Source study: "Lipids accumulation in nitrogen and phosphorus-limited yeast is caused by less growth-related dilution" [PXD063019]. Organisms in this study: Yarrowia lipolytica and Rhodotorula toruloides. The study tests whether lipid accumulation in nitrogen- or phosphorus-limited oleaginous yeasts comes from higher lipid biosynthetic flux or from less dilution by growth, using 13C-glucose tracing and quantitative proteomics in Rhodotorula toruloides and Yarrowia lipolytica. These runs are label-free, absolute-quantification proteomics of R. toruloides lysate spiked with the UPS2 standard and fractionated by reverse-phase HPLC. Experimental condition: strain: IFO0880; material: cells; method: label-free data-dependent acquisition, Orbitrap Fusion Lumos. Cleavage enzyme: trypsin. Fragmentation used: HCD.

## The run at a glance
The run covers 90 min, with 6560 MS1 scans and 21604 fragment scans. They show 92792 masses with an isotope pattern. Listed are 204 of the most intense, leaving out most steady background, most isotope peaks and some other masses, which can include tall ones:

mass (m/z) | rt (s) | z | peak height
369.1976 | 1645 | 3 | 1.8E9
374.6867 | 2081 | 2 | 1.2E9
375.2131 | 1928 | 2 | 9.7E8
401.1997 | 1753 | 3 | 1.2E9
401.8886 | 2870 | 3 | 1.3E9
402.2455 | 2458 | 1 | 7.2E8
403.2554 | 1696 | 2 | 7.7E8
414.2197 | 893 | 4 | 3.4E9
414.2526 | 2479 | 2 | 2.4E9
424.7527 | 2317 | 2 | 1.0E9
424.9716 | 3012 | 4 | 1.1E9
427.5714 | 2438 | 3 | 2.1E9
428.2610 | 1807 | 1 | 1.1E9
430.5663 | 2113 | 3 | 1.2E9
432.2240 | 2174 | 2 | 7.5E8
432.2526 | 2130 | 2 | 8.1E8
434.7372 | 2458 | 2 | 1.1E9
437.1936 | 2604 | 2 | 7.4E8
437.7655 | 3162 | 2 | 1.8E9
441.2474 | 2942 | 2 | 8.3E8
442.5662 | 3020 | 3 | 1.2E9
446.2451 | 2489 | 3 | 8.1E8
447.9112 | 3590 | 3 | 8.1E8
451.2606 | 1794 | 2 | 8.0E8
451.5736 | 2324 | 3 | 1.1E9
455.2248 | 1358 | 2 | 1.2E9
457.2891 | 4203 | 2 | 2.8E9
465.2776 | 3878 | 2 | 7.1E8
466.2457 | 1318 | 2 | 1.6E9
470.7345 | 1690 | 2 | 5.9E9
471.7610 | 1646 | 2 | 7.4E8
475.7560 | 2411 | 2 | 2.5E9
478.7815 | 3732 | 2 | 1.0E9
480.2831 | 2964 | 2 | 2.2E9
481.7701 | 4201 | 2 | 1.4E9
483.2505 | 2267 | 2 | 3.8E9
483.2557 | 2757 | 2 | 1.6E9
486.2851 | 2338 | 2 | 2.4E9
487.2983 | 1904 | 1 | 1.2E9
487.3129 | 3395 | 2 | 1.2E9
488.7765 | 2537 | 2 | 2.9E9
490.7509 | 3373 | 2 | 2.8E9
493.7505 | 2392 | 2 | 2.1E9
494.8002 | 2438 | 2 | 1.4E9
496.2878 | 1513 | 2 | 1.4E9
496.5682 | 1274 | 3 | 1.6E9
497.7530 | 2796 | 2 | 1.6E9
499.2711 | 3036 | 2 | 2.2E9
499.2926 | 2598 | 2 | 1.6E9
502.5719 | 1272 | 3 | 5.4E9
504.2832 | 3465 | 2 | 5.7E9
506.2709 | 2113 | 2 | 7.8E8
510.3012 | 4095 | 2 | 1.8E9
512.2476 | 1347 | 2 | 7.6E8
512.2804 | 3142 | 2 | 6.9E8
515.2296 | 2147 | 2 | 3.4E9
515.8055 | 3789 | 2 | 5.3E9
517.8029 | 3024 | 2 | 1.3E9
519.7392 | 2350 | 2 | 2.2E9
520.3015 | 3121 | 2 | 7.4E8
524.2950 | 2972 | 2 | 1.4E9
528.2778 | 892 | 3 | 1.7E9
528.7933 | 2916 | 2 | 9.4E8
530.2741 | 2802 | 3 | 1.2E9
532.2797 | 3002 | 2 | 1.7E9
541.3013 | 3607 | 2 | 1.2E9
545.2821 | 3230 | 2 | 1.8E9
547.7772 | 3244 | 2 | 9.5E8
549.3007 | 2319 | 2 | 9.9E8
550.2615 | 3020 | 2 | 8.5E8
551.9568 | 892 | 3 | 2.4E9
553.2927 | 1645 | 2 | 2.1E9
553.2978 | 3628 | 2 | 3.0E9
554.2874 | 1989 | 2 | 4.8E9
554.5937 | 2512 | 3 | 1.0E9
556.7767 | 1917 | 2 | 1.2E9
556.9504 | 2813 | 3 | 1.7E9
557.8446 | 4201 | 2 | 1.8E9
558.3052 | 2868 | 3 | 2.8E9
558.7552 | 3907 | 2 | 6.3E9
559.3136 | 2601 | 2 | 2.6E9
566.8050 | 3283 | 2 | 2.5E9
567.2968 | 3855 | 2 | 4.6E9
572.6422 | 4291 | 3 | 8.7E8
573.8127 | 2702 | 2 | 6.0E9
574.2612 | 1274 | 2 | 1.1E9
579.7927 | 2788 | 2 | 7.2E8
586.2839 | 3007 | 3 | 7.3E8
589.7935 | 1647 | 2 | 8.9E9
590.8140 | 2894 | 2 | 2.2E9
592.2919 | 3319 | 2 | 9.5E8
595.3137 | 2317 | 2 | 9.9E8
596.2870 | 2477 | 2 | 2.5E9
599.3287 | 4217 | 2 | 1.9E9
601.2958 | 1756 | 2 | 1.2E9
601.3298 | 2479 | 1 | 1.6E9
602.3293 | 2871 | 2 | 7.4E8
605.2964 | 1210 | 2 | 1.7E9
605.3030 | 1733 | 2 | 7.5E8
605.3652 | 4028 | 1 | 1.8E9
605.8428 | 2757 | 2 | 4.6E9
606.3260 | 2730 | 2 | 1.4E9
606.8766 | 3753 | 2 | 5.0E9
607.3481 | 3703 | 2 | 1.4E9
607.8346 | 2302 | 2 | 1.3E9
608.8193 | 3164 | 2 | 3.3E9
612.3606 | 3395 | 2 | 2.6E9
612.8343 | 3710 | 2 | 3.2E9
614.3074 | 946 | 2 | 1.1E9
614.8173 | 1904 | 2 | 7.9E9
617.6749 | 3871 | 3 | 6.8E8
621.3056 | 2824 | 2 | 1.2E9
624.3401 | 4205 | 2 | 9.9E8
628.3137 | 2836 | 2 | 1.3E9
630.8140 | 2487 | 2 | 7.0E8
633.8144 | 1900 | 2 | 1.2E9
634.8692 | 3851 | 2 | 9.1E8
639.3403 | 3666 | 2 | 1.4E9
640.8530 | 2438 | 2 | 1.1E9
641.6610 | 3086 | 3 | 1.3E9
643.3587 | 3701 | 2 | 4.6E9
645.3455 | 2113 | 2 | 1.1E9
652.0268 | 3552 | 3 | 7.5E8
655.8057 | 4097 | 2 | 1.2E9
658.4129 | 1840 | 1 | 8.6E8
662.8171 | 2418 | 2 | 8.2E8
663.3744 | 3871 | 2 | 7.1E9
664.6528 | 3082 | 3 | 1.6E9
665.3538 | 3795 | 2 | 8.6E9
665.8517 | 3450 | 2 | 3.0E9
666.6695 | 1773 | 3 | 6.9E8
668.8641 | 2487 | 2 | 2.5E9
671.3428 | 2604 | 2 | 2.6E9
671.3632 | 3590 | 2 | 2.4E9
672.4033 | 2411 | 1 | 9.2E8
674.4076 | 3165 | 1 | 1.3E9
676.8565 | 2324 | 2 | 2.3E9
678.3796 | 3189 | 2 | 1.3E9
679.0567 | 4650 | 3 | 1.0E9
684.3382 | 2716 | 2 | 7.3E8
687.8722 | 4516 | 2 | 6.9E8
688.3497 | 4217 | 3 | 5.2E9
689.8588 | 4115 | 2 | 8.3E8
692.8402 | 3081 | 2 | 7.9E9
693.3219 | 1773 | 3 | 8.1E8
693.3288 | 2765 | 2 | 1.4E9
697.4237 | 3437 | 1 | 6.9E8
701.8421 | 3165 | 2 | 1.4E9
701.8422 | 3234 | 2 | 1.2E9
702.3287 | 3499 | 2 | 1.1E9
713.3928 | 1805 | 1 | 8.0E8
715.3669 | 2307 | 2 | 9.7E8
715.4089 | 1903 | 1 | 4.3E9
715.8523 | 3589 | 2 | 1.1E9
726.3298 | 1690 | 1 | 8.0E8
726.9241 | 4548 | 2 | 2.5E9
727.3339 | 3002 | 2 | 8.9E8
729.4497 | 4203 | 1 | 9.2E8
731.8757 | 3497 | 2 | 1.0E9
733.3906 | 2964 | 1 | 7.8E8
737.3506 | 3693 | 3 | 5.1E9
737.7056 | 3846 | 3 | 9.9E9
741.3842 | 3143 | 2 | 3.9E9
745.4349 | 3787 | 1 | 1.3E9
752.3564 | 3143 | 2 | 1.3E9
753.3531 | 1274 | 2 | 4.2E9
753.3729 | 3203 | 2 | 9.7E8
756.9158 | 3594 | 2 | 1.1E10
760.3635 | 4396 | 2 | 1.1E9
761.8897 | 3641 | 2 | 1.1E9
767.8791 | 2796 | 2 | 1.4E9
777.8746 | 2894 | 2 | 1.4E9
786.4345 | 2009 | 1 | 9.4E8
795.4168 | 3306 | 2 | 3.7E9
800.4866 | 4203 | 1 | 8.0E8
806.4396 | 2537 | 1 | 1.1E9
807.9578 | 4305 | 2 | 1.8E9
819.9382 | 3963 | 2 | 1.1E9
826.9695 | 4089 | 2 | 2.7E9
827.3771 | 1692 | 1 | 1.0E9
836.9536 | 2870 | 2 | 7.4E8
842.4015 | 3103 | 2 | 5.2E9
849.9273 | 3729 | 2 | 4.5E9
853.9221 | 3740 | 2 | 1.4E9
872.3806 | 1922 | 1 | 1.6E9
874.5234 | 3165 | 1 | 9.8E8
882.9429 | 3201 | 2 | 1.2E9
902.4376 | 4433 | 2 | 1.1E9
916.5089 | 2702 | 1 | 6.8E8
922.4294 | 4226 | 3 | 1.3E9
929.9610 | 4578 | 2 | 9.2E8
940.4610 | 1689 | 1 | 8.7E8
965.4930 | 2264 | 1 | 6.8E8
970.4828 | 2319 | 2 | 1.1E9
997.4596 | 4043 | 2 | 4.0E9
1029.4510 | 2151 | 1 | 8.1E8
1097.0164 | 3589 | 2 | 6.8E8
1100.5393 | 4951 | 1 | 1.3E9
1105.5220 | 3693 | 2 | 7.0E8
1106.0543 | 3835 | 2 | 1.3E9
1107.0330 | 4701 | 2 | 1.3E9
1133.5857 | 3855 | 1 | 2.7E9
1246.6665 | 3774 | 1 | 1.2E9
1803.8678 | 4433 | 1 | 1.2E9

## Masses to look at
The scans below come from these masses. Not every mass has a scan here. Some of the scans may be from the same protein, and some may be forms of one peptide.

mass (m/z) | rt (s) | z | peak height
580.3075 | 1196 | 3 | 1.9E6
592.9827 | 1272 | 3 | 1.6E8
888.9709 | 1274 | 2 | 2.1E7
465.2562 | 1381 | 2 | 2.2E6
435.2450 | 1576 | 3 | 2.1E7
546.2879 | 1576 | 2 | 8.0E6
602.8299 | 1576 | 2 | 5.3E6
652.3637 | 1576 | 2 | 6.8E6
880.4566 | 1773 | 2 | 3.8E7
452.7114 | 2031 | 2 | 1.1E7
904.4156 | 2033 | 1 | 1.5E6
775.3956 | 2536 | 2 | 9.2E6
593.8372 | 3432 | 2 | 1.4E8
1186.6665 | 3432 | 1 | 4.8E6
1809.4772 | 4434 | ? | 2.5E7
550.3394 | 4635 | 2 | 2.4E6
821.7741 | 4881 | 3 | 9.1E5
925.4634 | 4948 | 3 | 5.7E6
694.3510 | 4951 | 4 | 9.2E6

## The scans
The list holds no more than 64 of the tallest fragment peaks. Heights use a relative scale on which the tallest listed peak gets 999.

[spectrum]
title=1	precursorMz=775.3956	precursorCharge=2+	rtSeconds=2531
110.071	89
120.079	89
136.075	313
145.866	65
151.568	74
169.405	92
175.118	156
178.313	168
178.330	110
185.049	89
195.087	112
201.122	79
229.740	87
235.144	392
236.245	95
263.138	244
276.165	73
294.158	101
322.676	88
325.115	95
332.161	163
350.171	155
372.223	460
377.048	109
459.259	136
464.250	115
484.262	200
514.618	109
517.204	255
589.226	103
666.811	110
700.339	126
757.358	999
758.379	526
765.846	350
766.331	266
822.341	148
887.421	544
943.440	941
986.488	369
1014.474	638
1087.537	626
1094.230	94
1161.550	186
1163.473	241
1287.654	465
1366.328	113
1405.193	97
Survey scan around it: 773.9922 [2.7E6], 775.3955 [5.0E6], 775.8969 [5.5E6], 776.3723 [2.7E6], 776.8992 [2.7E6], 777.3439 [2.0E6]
Suggested sequence: YVSLTVEGNQSPGAK
Confidence: high
Protein: alpha,alpha-trehalase (RHTO0S_23e02124g, A0A061BMF9)
Labelled peaks: y4 (372.22), y5 (459.26), y8 (758.38), y9 (887.42), y10 (986.49), y11 (1087.54), y13 (1287.65), b2 (263.14), b3 (350.17), y2-NH3 (201.12), b3-H2O (332.16), b11-NH3 (1161.55), a2 (235.14), immonium Y (136.08)

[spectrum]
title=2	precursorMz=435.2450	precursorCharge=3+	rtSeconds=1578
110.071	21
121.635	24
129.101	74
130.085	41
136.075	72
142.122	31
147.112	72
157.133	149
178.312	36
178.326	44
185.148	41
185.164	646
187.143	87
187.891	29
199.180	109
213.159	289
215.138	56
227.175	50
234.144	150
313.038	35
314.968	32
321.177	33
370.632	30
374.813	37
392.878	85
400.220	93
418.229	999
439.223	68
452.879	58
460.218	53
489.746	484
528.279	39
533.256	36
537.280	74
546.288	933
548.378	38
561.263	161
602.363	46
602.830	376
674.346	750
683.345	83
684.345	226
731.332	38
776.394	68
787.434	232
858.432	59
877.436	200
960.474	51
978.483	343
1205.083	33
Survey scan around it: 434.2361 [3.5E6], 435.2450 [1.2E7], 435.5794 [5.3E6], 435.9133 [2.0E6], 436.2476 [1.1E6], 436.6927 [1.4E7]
Suggested sequence: VLITTSRDPSSK
Confidence: high
Protein: U3 small nucleolar ribonucleoprotein protein IMP4 (Rt10032_c05g2212, A0A511KDZ9)
Labelled peaks: y1 (147.11), y2 (234.14), y3 (321.18), y4 (418.23), y5 (533.26), y7 (776.39), y8 (877.44), y8++ (439.22), y9 (978.48), y9++ (489.75), y10++ (546.29), y11++ (602.83), b2 (213.16), y1-H2O (129.10), y1-NH3 (130.09), y4-H2O (400.22), y9-H2O (960.47), y10-H2O++ (537.28), a2 (185.16), internal IT-CO (187.14), internal LI-CO (199.18), internal IT (215.14), internal LI (227.18)

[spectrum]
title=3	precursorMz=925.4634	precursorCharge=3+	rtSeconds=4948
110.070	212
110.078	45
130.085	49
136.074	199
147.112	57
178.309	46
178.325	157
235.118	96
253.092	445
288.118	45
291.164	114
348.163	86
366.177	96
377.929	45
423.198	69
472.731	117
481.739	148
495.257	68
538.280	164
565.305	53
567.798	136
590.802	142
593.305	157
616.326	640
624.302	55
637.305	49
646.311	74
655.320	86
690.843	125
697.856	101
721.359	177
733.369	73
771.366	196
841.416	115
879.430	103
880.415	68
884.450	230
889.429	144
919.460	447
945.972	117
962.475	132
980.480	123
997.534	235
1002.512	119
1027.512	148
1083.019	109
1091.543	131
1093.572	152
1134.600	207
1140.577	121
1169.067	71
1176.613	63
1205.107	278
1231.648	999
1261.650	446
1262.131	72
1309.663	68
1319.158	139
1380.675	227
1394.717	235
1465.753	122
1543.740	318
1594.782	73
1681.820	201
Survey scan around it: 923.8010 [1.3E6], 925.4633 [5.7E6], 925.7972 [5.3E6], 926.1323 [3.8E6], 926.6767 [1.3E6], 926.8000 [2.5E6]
Suggested sequence: HDLGGLQGTTISEAYPHLIFEGFGSK
Confidence: high
Protein: U3 small nucleolar ribonucleoprotein protein IMP4 (Rt10032_c05g2212, A0A511KDZ9)
Labelled peaks: y1 (147.11), y3 (291.16), y5 (495.26), y6 (624.30), y7 (771.37), y8 (884.45), y9 (997.53), y10 (1134.60), y10++ (567.80), y11 (1231.65), y11++ (616.33), y12 (1394.72), y12++ (697.86), y13 (1465.75), y13++ (733.37), y14 (1594.78), y15 (1681.82), y15++ (841.42), y19++ (1027.51), y20++ (1091.54), y22++ (1176.61), y23++ (1205.11), y24++ (1261.65), y25++ (1319.16), b2 (253.09), b3 (366.18), b4 (423.20), b6 (593.31), b7 (721.36), b9 (879.43), b10 (980.48), b11 (1093.57), b12++ (590.80), b13++ (655.32), b14 (1380.68), b14++ (690.84), b15 (1543.74), b17++ (889.43), b18++ (945.97), b19++ (1002.51), b21++ (1140.58), b22++ (1169.07), y1-NH3 (130.09), y20-NH3++ (1083.02), b3-H2O (348.16), b10-H2O (962.48), b10-H2O++ (481.74), b11-H2O++ (538.28), b13-H2O++ (646.31), b17-H2O++ (880.42), b24-H2O++ (1262.13), a6 (565.31), p-H2O+++ (919.46), internal PH (235.12), internal SEA (288.12), immonium H (110.07), immonium Y (136.07)

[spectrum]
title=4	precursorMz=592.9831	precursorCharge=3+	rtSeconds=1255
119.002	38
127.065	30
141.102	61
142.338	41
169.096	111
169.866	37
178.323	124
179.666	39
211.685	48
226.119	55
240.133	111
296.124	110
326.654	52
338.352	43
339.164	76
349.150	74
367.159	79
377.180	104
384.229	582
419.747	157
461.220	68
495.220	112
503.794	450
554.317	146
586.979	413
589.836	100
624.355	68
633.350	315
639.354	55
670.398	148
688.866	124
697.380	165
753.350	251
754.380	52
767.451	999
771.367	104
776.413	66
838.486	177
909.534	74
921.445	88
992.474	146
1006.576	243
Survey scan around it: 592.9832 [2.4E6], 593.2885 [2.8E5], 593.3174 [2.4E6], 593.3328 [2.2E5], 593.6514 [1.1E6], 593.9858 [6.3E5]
Suggested sequence: QPSAQSATPAAPAARPQK
Confidence: high
Protein: RNA pol II accessory factor, Cdc73 family-domain containing protein (FGENESH: predicted gene_15.227, A0A0K3CRG5)
Labelled peaks: y6 (670.40), y7 (767.45), y7++ (384.23), y8 (838.49), y8++ (419.75), y9 (909.53), y10 (1006.58), y10++ (503.79), y11++ (554.32), y12++ (589.84), y13++ (633.35), y14++ (697.38), y16++ (776.41), b2 (226.12), b8 (771.37), y13-H2O++ (624.36), y14-NH3++ (688.87), b3-NH3 (296.12), b4-NH3 (367.16), b5-NH3 (495.22), b8-H2O (753.35), b10-H2O (921.45), b11-H2O (992.47), p-H2O+++ (586.98), internal PA-CO (141.10), internal PA (169.10), internal PAA (240.13)

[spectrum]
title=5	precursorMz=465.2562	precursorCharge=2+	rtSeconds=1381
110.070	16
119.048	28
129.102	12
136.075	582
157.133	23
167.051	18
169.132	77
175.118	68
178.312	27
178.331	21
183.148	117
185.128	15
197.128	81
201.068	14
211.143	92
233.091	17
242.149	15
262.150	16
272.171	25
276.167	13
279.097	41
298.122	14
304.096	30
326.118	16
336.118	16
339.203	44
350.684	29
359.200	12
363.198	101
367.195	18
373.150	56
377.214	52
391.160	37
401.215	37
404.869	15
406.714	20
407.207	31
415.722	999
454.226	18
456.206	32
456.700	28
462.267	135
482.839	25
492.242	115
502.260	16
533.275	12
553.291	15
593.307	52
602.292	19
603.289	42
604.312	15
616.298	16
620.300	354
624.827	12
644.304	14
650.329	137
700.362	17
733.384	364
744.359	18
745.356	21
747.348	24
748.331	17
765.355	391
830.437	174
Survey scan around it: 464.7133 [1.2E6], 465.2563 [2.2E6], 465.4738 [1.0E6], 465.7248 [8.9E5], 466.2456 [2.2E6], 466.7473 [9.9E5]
Suggested sequence: VPLQDTTR
Confidence: high
Protein: Proteophosphoglycan ppg4 (AAT19DRAFT_15035, A0A2T0A9L4)
Labelled peaks: y1 (175.12), y2 (276.17), y3 (377.21), y4 (492.24), y5 (620.30), y6 (733.38), y6++ (367.20), y7 (830.44), y7++ (415.72), b2 (197.13), y3-H2O (359.20), y5-H2O (602.29), y7-H2O++ (406.71), y7-NH3++ (407.21), a2 (169.13), internal PL-CO (183.15), internal PL (211.14), internal LQ (242.15), internal PLQ (339.20), internal PLQD (454.23)

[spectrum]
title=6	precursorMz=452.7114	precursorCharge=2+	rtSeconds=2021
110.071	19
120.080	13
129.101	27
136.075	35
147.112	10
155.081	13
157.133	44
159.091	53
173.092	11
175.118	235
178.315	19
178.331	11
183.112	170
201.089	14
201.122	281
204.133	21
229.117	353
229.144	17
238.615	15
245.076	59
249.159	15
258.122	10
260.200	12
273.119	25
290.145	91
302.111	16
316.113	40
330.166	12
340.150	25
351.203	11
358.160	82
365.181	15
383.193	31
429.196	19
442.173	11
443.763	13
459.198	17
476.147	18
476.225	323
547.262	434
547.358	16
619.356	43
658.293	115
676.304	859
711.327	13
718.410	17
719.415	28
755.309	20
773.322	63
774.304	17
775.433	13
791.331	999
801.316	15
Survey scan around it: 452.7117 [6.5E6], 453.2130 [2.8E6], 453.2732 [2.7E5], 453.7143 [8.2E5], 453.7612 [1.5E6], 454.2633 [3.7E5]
Suggested sequence: LDEAWDR
Confidence: high
Protein: RNA pol II accessory factor, Cdc73 family-domain containing protein (FGENESH: predicted gene_15.227, A0A0K3CRG5)
Labelled peaks: y1 (175.12), y2 (290.15), y3 (476.23), y4 (547.26), y5 (676.30), y6 (791.33), b2 (229.12), b3 (358.16), b4 (429.20), y2-NH3 (273.12), y3-NH3 (459.20), y5-H2O (658.29), y6-H2O (773.32), y6-NH3 (774.30), b3-H2O (340.15), a2 (201.12), a3 (330.17), internal EA-CO (173.09), internal EA (201.09), internal DE (245.08), internal AW (258.12), internal WD (302.11), internal DEA (316.11), immonium W (159.09)

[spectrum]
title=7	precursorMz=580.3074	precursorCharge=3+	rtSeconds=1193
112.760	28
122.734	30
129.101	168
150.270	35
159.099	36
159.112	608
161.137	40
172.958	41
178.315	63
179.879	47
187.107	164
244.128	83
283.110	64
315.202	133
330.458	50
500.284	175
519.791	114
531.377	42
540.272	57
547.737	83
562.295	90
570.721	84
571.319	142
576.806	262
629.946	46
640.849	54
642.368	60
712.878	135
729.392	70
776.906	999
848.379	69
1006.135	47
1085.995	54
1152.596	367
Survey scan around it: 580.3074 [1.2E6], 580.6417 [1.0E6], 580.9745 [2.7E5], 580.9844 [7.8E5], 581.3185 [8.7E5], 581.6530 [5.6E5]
Suggested sequence: SVGAGSKPPASASAAGGAPAK
Confidence: high
Protein: Maintenance of telomere capping protein 1 (FGENESH: predicted gene_8.230, A0A0K3CFL7)
Labelled peaks: y3 (315.20), y6 (500.28), y7 (571.32), y9 (729.39), y14 (1152.60), y14++ (576.81), y15++ (640.85), y17++ (712.88), y19++ (776.91), b2 (187.11), b3 (244.13), y1-H2O (129.10), b13-H2O++ (540.27), a2 (159.11)

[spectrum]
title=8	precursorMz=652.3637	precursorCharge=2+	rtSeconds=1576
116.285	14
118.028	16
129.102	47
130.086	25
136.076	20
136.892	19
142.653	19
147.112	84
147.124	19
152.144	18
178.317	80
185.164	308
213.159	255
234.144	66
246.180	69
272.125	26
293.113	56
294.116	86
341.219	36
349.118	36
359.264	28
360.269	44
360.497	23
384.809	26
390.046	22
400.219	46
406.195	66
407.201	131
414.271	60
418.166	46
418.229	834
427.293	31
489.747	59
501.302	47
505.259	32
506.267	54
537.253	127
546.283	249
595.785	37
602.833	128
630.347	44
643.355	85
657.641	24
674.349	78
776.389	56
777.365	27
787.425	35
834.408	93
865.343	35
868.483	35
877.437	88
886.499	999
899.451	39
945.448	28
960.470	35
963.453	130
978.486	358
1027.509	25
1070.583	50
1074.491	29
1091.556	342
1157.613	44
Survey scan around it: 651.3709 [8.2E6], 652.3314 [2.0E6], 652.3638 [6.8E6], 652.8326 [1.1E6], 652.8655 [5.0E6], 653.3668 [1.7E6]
Same neutral mass as scan 2, at another charge and at about the same time. Recurring here: scan 2's y2, y4, y7, y8, y9, y9++, y10++ and y11++.
Suggested sequence: VLITTSRDPSSK
Confidence: high
Protein: U3 small nucleolar ribonucleoprotein protein IMP4 (Rt10032_c05g2212, A0A511KDZ9)
Labelled peaks: y1 (147.11), y2 (234.14), y4 (418.23), y7 (776.39), y8 (877.44), y9 (978.49), y9++ (489.75), y10 (1091.56), y10++ (546.28), y11++ (602.83), b2 (213.16), b4 (427.29), b8 (886.50), b10 (1070.58), b11 (1157.61), y1-H2O (129.10), y1-NH3 (130.09), y4-H2O (400.22), y9-H2O (960.47), b8-H2O (868.48), a2 (185.16), p-H2O++ (643.36), internal PSS (272.13)

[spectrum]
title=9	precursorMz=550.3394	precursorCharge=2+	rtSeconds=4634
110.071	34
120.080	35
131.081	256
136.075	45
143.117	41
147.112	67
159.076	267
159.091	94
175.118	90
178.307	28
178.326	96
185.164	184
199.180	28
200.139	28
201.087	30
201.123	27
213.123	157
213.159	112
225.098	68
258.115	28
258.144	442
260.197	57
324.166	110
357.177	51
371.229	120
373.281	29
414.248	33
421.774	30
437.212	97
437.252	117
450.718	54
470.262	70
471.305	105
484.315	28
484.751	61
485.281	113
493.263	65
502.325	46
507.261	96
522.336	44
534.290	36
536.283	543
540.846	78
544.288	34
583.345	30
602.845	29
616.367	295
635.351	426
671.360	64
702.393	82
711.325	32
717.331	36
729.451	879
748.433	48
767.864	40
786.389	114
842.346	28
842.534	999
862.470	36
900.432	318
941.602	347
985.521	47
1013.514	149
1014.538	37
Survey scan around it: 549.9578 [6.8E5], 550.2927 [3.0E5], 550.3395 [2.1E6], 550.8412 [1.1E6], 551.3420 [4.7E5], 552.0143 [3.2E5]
Suggested sequence: none found

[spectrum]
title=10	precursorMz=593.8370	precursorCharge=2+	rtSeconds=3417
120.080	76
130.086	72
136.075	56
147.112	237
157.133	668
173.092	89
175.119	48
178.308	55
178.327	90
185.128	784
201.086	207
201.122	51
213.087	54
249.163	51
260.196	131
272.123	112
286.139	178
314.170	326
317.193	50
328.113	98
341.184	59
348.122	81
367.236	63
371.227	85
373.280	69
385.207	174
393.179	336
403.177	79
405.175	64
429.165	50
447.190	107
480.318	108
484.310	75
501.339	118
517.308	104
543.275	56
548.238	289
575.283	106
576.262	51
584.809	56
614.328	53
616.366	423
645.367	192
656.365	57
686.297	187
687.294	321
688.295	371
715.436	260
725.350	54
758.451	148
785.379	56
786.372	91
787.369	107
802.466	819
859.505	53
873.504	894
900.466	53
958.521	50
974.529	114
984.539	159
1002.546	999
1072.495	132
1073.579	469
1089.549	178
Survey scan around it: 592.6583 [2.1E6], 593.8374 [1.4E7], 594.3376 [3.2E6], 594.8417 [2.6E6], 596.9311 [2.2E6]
Suggested sequence: LAEASVDQLIK
Confidence: high
Protein: Maintenance of telomere capping protein 1 (FGENESH: predicted gene_8.230, A0A0K3CFL7)
Labelled peaks: y1 (147.11), y2 (260.20), y3 (373.28), y4 (501.34), y5 (616.37), y6 (715.44), y7 (802.47), y8 (873.50), y9 (1002.55), y10 (1073.58), b2 (185.13), b3 (314.17), b4 (385.21), y1-NH3 (130.09), y4-NH3 (484.31), y9-H2O (984.54), a2 (157.13), internal AE-CO (173.09), internal AE (201.09), internal AEA (272.12)

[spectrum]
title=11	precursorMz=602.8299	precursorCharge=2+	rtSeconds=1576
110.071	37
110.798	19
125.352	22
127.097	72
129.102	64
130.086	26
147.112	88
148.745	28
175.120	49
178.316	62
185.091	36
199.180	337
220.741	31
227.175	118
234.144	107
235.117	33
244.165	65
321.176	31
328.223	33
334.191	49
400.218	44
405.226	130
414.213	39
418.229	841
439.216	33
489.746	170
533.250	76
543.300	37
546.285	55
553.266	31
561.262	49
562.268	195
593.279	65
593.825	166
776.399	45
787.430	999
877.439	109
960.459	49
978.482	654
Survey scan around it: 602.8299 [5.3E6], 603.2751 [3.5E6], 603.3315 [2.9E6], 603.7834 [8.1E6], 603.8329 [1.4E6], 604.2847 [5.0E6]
Compared with scan 8, this peptide measures about 99.07 Da lighter. The two peak together, so the shorter may have broken off the longer in the ion source. Recurring here: that scan's y1, y2, y4, y8, y9, y9++ and y10++. Shifted by that mass: that scan's b4 to 328.22 (b3 here), b8 to 787.43 (b7 here).
Suggested sequence: LITTSRDPSSK
Confidence: high
Protein: U3 small nucleolar ribonucleoprotein protein IMP4 (Rt10032_c05g2212, A0A511KDZ9)
Labelled peaks: y1 (147.11), y2 (234.14), y3 (321.18), y4 (418.23), y5 (533.25), y8 (877.44), y9 (978.48), y9++ (489.75), y10++ (546.29), b2 (227.18), b3 (328.22), b7 (787.43), y1-H2O (129.10), y1-NH3 (130.09), y4-H2O (400.22), a2 (199.18), p-H2O++ (593.83), internal PS (185.09)

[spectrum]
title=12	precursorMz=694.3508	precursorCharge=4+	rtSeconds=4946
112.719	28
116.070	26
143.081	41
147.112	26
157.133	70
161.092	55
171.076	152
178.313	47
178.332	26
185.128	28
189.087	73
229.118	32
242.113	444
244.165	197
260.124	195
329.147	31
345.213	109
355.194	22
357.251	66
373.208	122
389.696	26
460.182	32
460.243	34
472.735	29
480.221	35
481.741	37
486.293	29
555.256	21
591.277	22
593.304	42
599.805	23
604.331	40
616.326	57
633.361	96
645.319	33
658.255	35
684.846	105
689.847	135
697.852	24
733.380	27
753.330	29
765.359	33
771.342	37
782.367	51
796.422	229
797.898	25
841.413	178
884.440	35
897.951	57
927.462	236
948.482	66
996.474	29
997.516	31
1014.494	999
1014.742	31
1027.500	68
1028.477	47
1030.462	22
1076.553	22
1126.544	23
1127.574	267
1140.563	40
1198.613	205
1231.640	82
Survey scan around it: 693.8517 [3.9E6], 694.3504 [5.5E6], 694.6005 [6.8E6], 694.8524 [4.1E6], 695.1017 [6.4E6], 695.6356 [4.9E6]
Same neutral mass as scan 3, at another charge and at about the same time. Recurring here: scan 3's y8, y9, y11, y11++, y12++, y13++, y15++ and y19++.
Suggested sequence: HDLGGLQGTTISEAYPHLIFEGFGSK
Confidence: high
Protein: U3 small nucleolar ribonucleoprotein protein IMP4 (Rt10032_c05g2212, A0A511KDZ9)
Labelled peaks: y1 (147.11), y8 (884.44), y9 (997.52), y11 (1231.64), y11++ (616.33), y12++ (697.85), y13++ (733.38), y14++ (797.90), y15++ (841.41), y16++ (897.95), y17++ (948.48), y19++ (1027.50), b5 (480.22), b6 (593.30), b8++ (389.70), b21++ (1140.56), b10-H2O++ (481.74), b11-NH3 (1076.55), p-H2O++++ (689.85)
Probably mixed in: STAISMYFELPK (2+), giving b2 (189.09), y2 (244.17), b3 (260.12), y3 (357.25), b4 (373.21), y4 (486.29), b6 (591.28), y5 (633.36), y6 (796.42), y7 (927.46), y8 (1014.49), y9 (1127.57), y10 (1198.61)

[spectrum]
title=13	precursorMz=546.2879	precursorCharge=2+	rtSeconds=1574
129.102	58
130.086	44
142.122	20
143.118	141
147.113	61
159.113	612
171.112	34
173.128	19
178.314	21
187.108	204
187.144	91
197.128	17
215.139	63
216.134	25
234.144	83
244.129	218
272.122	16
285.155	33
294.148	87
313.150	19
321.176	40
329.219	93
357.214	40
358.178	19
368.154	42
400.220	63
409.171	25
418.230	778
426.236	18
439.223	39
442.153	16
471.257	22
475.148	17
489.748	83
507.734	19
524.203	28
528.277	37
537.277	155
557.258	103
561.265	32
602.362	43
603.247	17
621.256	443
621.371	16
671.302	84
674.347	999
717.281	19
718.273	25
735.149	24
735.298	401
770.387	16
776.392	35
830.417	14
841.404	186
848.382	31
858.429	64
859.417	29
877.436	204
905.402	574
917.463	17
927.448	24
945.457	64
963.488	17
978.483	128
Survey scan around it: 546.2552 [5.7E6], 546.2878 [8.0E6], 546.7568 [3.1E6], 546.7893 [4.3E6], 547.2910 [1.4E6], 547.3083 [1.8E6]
Against scan 11, this peptide measures about 113.08 Da lighter. The two peak together, so the shorter may have broken off the longer in the ion source. Shared peaks include that scan's y1, y2, y3, y4, y8, y9 and y9++. Shifted by that mass: that scan's b3 to 215.14 (b2 here), b7 to 674.35 (b6 here).
Suggested sequence: ITTSRDPSSK
Confidence: high
Protein: U3 small nucleolar ribonucleoprotein protein IMP4 (Rt10032_c05g2212, A0A511KDZ9)
Labelled peaks: y1 (147.11), y2 (234.14), y3 (321.18), y4 (418.23), y7 (776.39), y8 (877.44), y8++ (439.22), y9 (978.48), y9++ (489.75), b2 (215.14), b6 (674.35), b8 (858.43), b9 (945.46), y1-H2O (129.10), y1-NH3 (130.09), y2-H2O (216.13), y4-H2O (400.22), b2-H2O (197.13), b8-NH3 (841.40), b9-H2O (927.45), a2 (187.14), a9 (917.46), p-H2O++ (537.28), internal PSS (272.12)

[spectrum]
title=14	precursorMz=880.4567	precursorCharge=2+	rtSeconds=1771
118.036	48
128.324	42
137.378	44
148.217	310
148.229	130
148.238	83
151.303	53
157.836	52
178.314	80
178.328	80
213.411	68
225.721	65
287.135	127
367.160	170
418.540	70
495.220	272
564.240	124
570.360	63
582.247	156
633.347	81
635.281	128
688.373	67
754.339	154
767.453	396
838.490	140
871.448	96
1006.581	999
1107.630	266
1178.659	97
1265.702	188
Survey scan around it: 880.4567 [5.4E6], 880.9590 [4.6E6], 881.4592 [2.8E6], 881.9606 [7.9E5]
Relative to scan 4, the neutral mass is about 17.03 Da lighter. Recurring here: that scan's y7, y8, y10 and y13++. Moved by the same mass: that scan's b8 to 754.34.
Suggested sequence: [Gln->pyro-Glu]-QPSAQSATPAAPAARPQK
Confidence: fairly high
Protein: RNA pol II accessory factor, Cdc73 family-domain containing protein (FGENESH: predicted gene_15.227, A0A0K3CRG5)
Labelled peaks: y7 (767.45), y8 (838.49), y10 (1006.58), y11 (1107.63), y12 (1178.66), y13 (1265.70), y13++ (633.35), b4 (367.16), b5 (495.22), b6 (582.25), b8 (754.34), y14-H2O++ (688.37), b6-H2O (564.24), b7-H2O (635.28), p-H2O++ (871.45), internal SAQ (287.14)

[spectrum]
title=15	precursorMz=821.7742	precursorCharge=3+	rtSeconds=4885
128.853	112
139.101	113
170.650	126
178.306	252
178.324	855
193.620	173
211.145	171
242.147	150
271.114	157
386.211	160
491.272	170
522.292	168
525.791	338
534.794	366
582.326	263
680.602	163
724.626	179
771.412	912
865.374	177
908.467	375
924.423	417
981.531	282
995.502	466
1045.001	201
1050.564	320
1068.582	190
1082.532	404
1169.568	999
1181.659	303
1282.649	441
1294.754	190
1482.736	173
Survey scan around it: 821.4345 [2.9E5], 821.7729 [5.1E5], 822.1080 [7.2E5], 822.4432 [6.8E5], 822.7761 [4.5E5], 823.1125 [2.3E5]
Suggested sequence: RALTSNQPISLLSSSGTEVFDLK
Confidence: fairly high
Protein: RNA pol II accessory factor, Cdc73 family-domain containing protein (FGENESH: predicted gene_15.227, A0A0K3CRG5)
Labelled peaks: y4 (522.29), y8 (908.47), y9 (995.50), y10 (1082.53), y11 (1169.57), y12 (1282.65), b7 (771.41), b7++ (386.21), b9 (981.53), b9++ (491.27), b10 (1068.58), b10++ (534.79), b11 (1181.66), b12 (1294.75), b10-H2O (1050.56), b10-H2O++ (525.79), b11-H2O++ (582.33), internal PI (211.15)

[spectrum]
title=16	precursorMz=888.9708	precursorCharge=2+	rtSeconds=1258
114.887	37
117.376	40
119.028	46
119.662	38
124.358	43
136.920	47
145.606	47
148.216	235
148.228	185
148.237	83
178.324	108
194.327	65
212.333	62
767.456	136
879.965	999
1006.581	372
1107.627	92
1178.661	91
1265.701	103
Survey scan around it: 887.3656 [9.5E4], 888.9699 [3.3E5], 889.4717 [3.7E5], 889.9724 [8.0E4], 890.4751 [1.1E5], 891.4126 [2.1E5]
Against scan 14, this peptide measures about 17.03 Da heavier. The peaks in common include scan 14's y7, y10, y11, y12 and y13.
Suggested sequence: QPSAQSATPAAPAARPQK
Confidence: fairly high
Protein: RNA pol II accessory factor, Cdc73 family-domain containing protein (FGENESH: predicted gene_15.227, A0A0K3CRG5)
Labelled peaks: y7 (767.46), y10 (1006.58), y11 (1107.63), y12 (1178.66), y13 (1265.70), p-H2O++ (879.97)

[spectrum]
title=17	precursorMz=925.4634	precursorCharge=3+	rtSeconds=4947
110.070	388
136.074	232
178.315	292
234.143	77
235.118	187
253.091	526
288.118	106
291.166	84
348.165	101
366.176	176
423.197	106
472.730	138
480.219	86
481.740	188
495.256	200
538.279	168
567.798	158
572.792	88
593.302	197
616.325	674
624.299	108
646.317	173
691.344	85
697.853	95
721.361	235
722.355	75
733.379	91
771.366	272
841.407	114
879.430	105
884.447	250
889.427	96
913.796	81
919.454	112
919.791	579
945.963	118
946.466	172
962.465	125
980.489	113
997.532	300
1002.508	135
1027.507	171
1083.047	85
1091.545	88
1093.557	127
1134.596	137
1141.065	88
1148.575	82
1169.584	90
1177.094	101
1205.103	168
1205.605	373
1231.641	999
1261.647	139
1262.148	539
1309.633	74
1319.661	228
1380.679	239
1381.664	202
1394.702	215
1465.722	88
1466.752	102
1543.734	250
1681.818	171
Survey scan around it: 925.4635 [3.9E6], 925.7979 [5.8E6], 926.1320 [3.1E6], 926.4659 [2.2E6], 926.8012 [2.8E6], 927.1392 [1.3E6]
The same precursor as scan 3 and at about the same time. Shared peaks include that scan's y12++, y13++, y15, y15++, y19++, y20++, y23++ and y24++.
Suggested sequence: HDLGGLQGTTISEAYPHLIFEGFGSK
Confidence: high
Protein: U3 small nucleolar ribonucleoprotein protein IMP4 (Rt10032_c05g2212, A0A511KDZ9)
Labelled peaks: y2 (234.14), y3 (291.17), y5 (495.26), y6 (624.30), y7 (771.37), y8 (884.45), y9 (997.53), y10 (1134.60), y10++ (567.80), y11 (1231.64), y11++ (616.33), y12 (1394.70), y12++ (697.85), y13++ (733.38), y15 (1681.82), y15++ (841.41), y19++ (1027.51), y20++ (1091.55), y23++ (1205.10), y24++ (1261.65), b2 (253.09), b3 (366.18), b4 (423.20), b5 (480.22), b6 (593.30), b7 (721.36), b9 (879.43), b10 (980.49), b11 (1093.56), b13 (1309.63), b14 (1380.68), b15 (1543.73), b17++ (889.43), b18++ (945.96), b19++ (1002.51), b3-H2O (348.17), b10-H2O (962.47), b10-H2O++ (481.74), b11-H2O++ (538.28), b13-H2O++ (646.32), p-H2O+++ (919.45), p-NH3+++ (919.79), internal PH (235.12), internal SEA (288.12), immonium H (110.07), immonium Y (136.07), b18++ 13C (946.47), y23++ 13C (1205.61)

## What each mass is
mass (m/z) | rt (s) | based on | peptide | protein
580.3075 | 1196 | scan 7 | SVGAGSKPPASASAAGGAPAK | Maintenance of telomere capping protein 1 (A0A0K3CFL7)
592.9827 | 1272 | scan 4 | QPSAQSATPAAPAARPQK | RNA pol II accessory factor, Cdc73 family-domain containing protein (A0A0K3CRG5)
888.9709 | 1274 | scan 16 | QPSAQSATPAAPAARPQK | RNA pol II accessory factor, Cdc73 family-domain containing protein (A0A0K3CRG5)
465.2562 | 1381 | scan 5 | VPLQDTTR | Proteophosphoglycan ppg4 (A0A2T0A9L4)
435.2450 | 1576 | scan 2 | VLITTSRDPSSK | U3 small nucleolar ribonucleoprotein protein IMP4 (A0A511KDZ9)
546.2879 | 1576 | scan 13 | ITTSRDPSSK | U3 small nucleolar ribonucleoprotein protein IMP4 (A0A511KDZ9)
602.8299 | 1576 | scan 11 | LITTSRDPSSK | U3 small nucleolar ribonucleoprotein protein IMP4 (A0A511KDZ9)
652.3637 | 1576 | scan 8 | VLITTSRDPSSK | U3 small nucleolar ribonucleoprotein protein IMP4 (A0A511KDZ9)
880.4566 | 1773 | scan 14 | [Gln->pyro-Glu]-QPSAQSATPAAPAARPQK | RNA pol II accessory factor, Cdc73 family-domain containing protein (A0A0K3CRG5)
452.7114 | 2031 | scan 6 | LDEAWDR | RNA pol II accessory factor, Cdc73 family-domain containing protein (A0A0K3CRG5)
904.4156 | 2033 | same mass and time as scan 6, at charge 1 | LDEAWDR | RNA pol II accessory factor, Cdc73 family-domain containing protein (A0A0K3CRG5)
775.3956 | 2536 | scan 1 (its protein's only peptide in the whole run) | YVSLTVEGNQSPGAK | alpha,alpha-trehalase (A0A061BMF9) (rests on one peptide)
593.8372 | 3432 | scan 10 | LAEASVDQLIK | Maintenance of telomere capping protein 1 (A0A0K3CFL7)
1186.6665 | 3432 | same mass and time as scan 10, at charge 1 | LAEASVDQLIK | Maintenance of telomere capping protein 1 (A0A0K3CFL7)
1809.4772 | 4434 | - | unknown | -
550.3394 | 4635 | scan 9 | unknown | -
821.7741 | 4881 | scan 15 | RALTSNQPISLLSSSGTEVFDLK | RNA pol II accessory factor, Cdc73 family-domain containing protein (A0A0K3CRG5)
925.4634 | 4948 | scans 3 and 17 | HDLGGLQGTTISEAYPHLIFEGFGSK | U3 small nucleolar ribonucleoprotein protein IMP4 (A0A511KDZ9)
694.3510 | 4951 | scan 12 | HDLGGLQGTTISEAYPHLIFEGFGSK | U3 small nucleolar ribonucleoprotein protein IMP4 (A0A511KDZ9)

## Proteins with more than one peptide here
- Scans 2, 3, 8, 11, 12, 13 and 17: 4 peptides of U3 small nucleolar ribonucleoprotein protein IMP4 (Rt10032_c05g2212, A0A511KDZ9). These scans cover residues 80-91 and 166-191 of its 284 residues.
- Scans 4, 6, 14, 15 and 16: 3 peptides of RNA pol II accessory factor, Cdc73 family-domain containing protein (FGENESH: predicted gene_15.227, A0A0K3CRG5). These scans cover residues 12-34, 241-258 and 360-366 of its 452 residues.
- Scans 7 and 10: 2 peptides of Maintenance of telomere capping protein 1 (FGENESH: predicted gene_8.230, A0A0K3CFL7). These scans cover residues 61-81 and 395-405 of its 572 residues.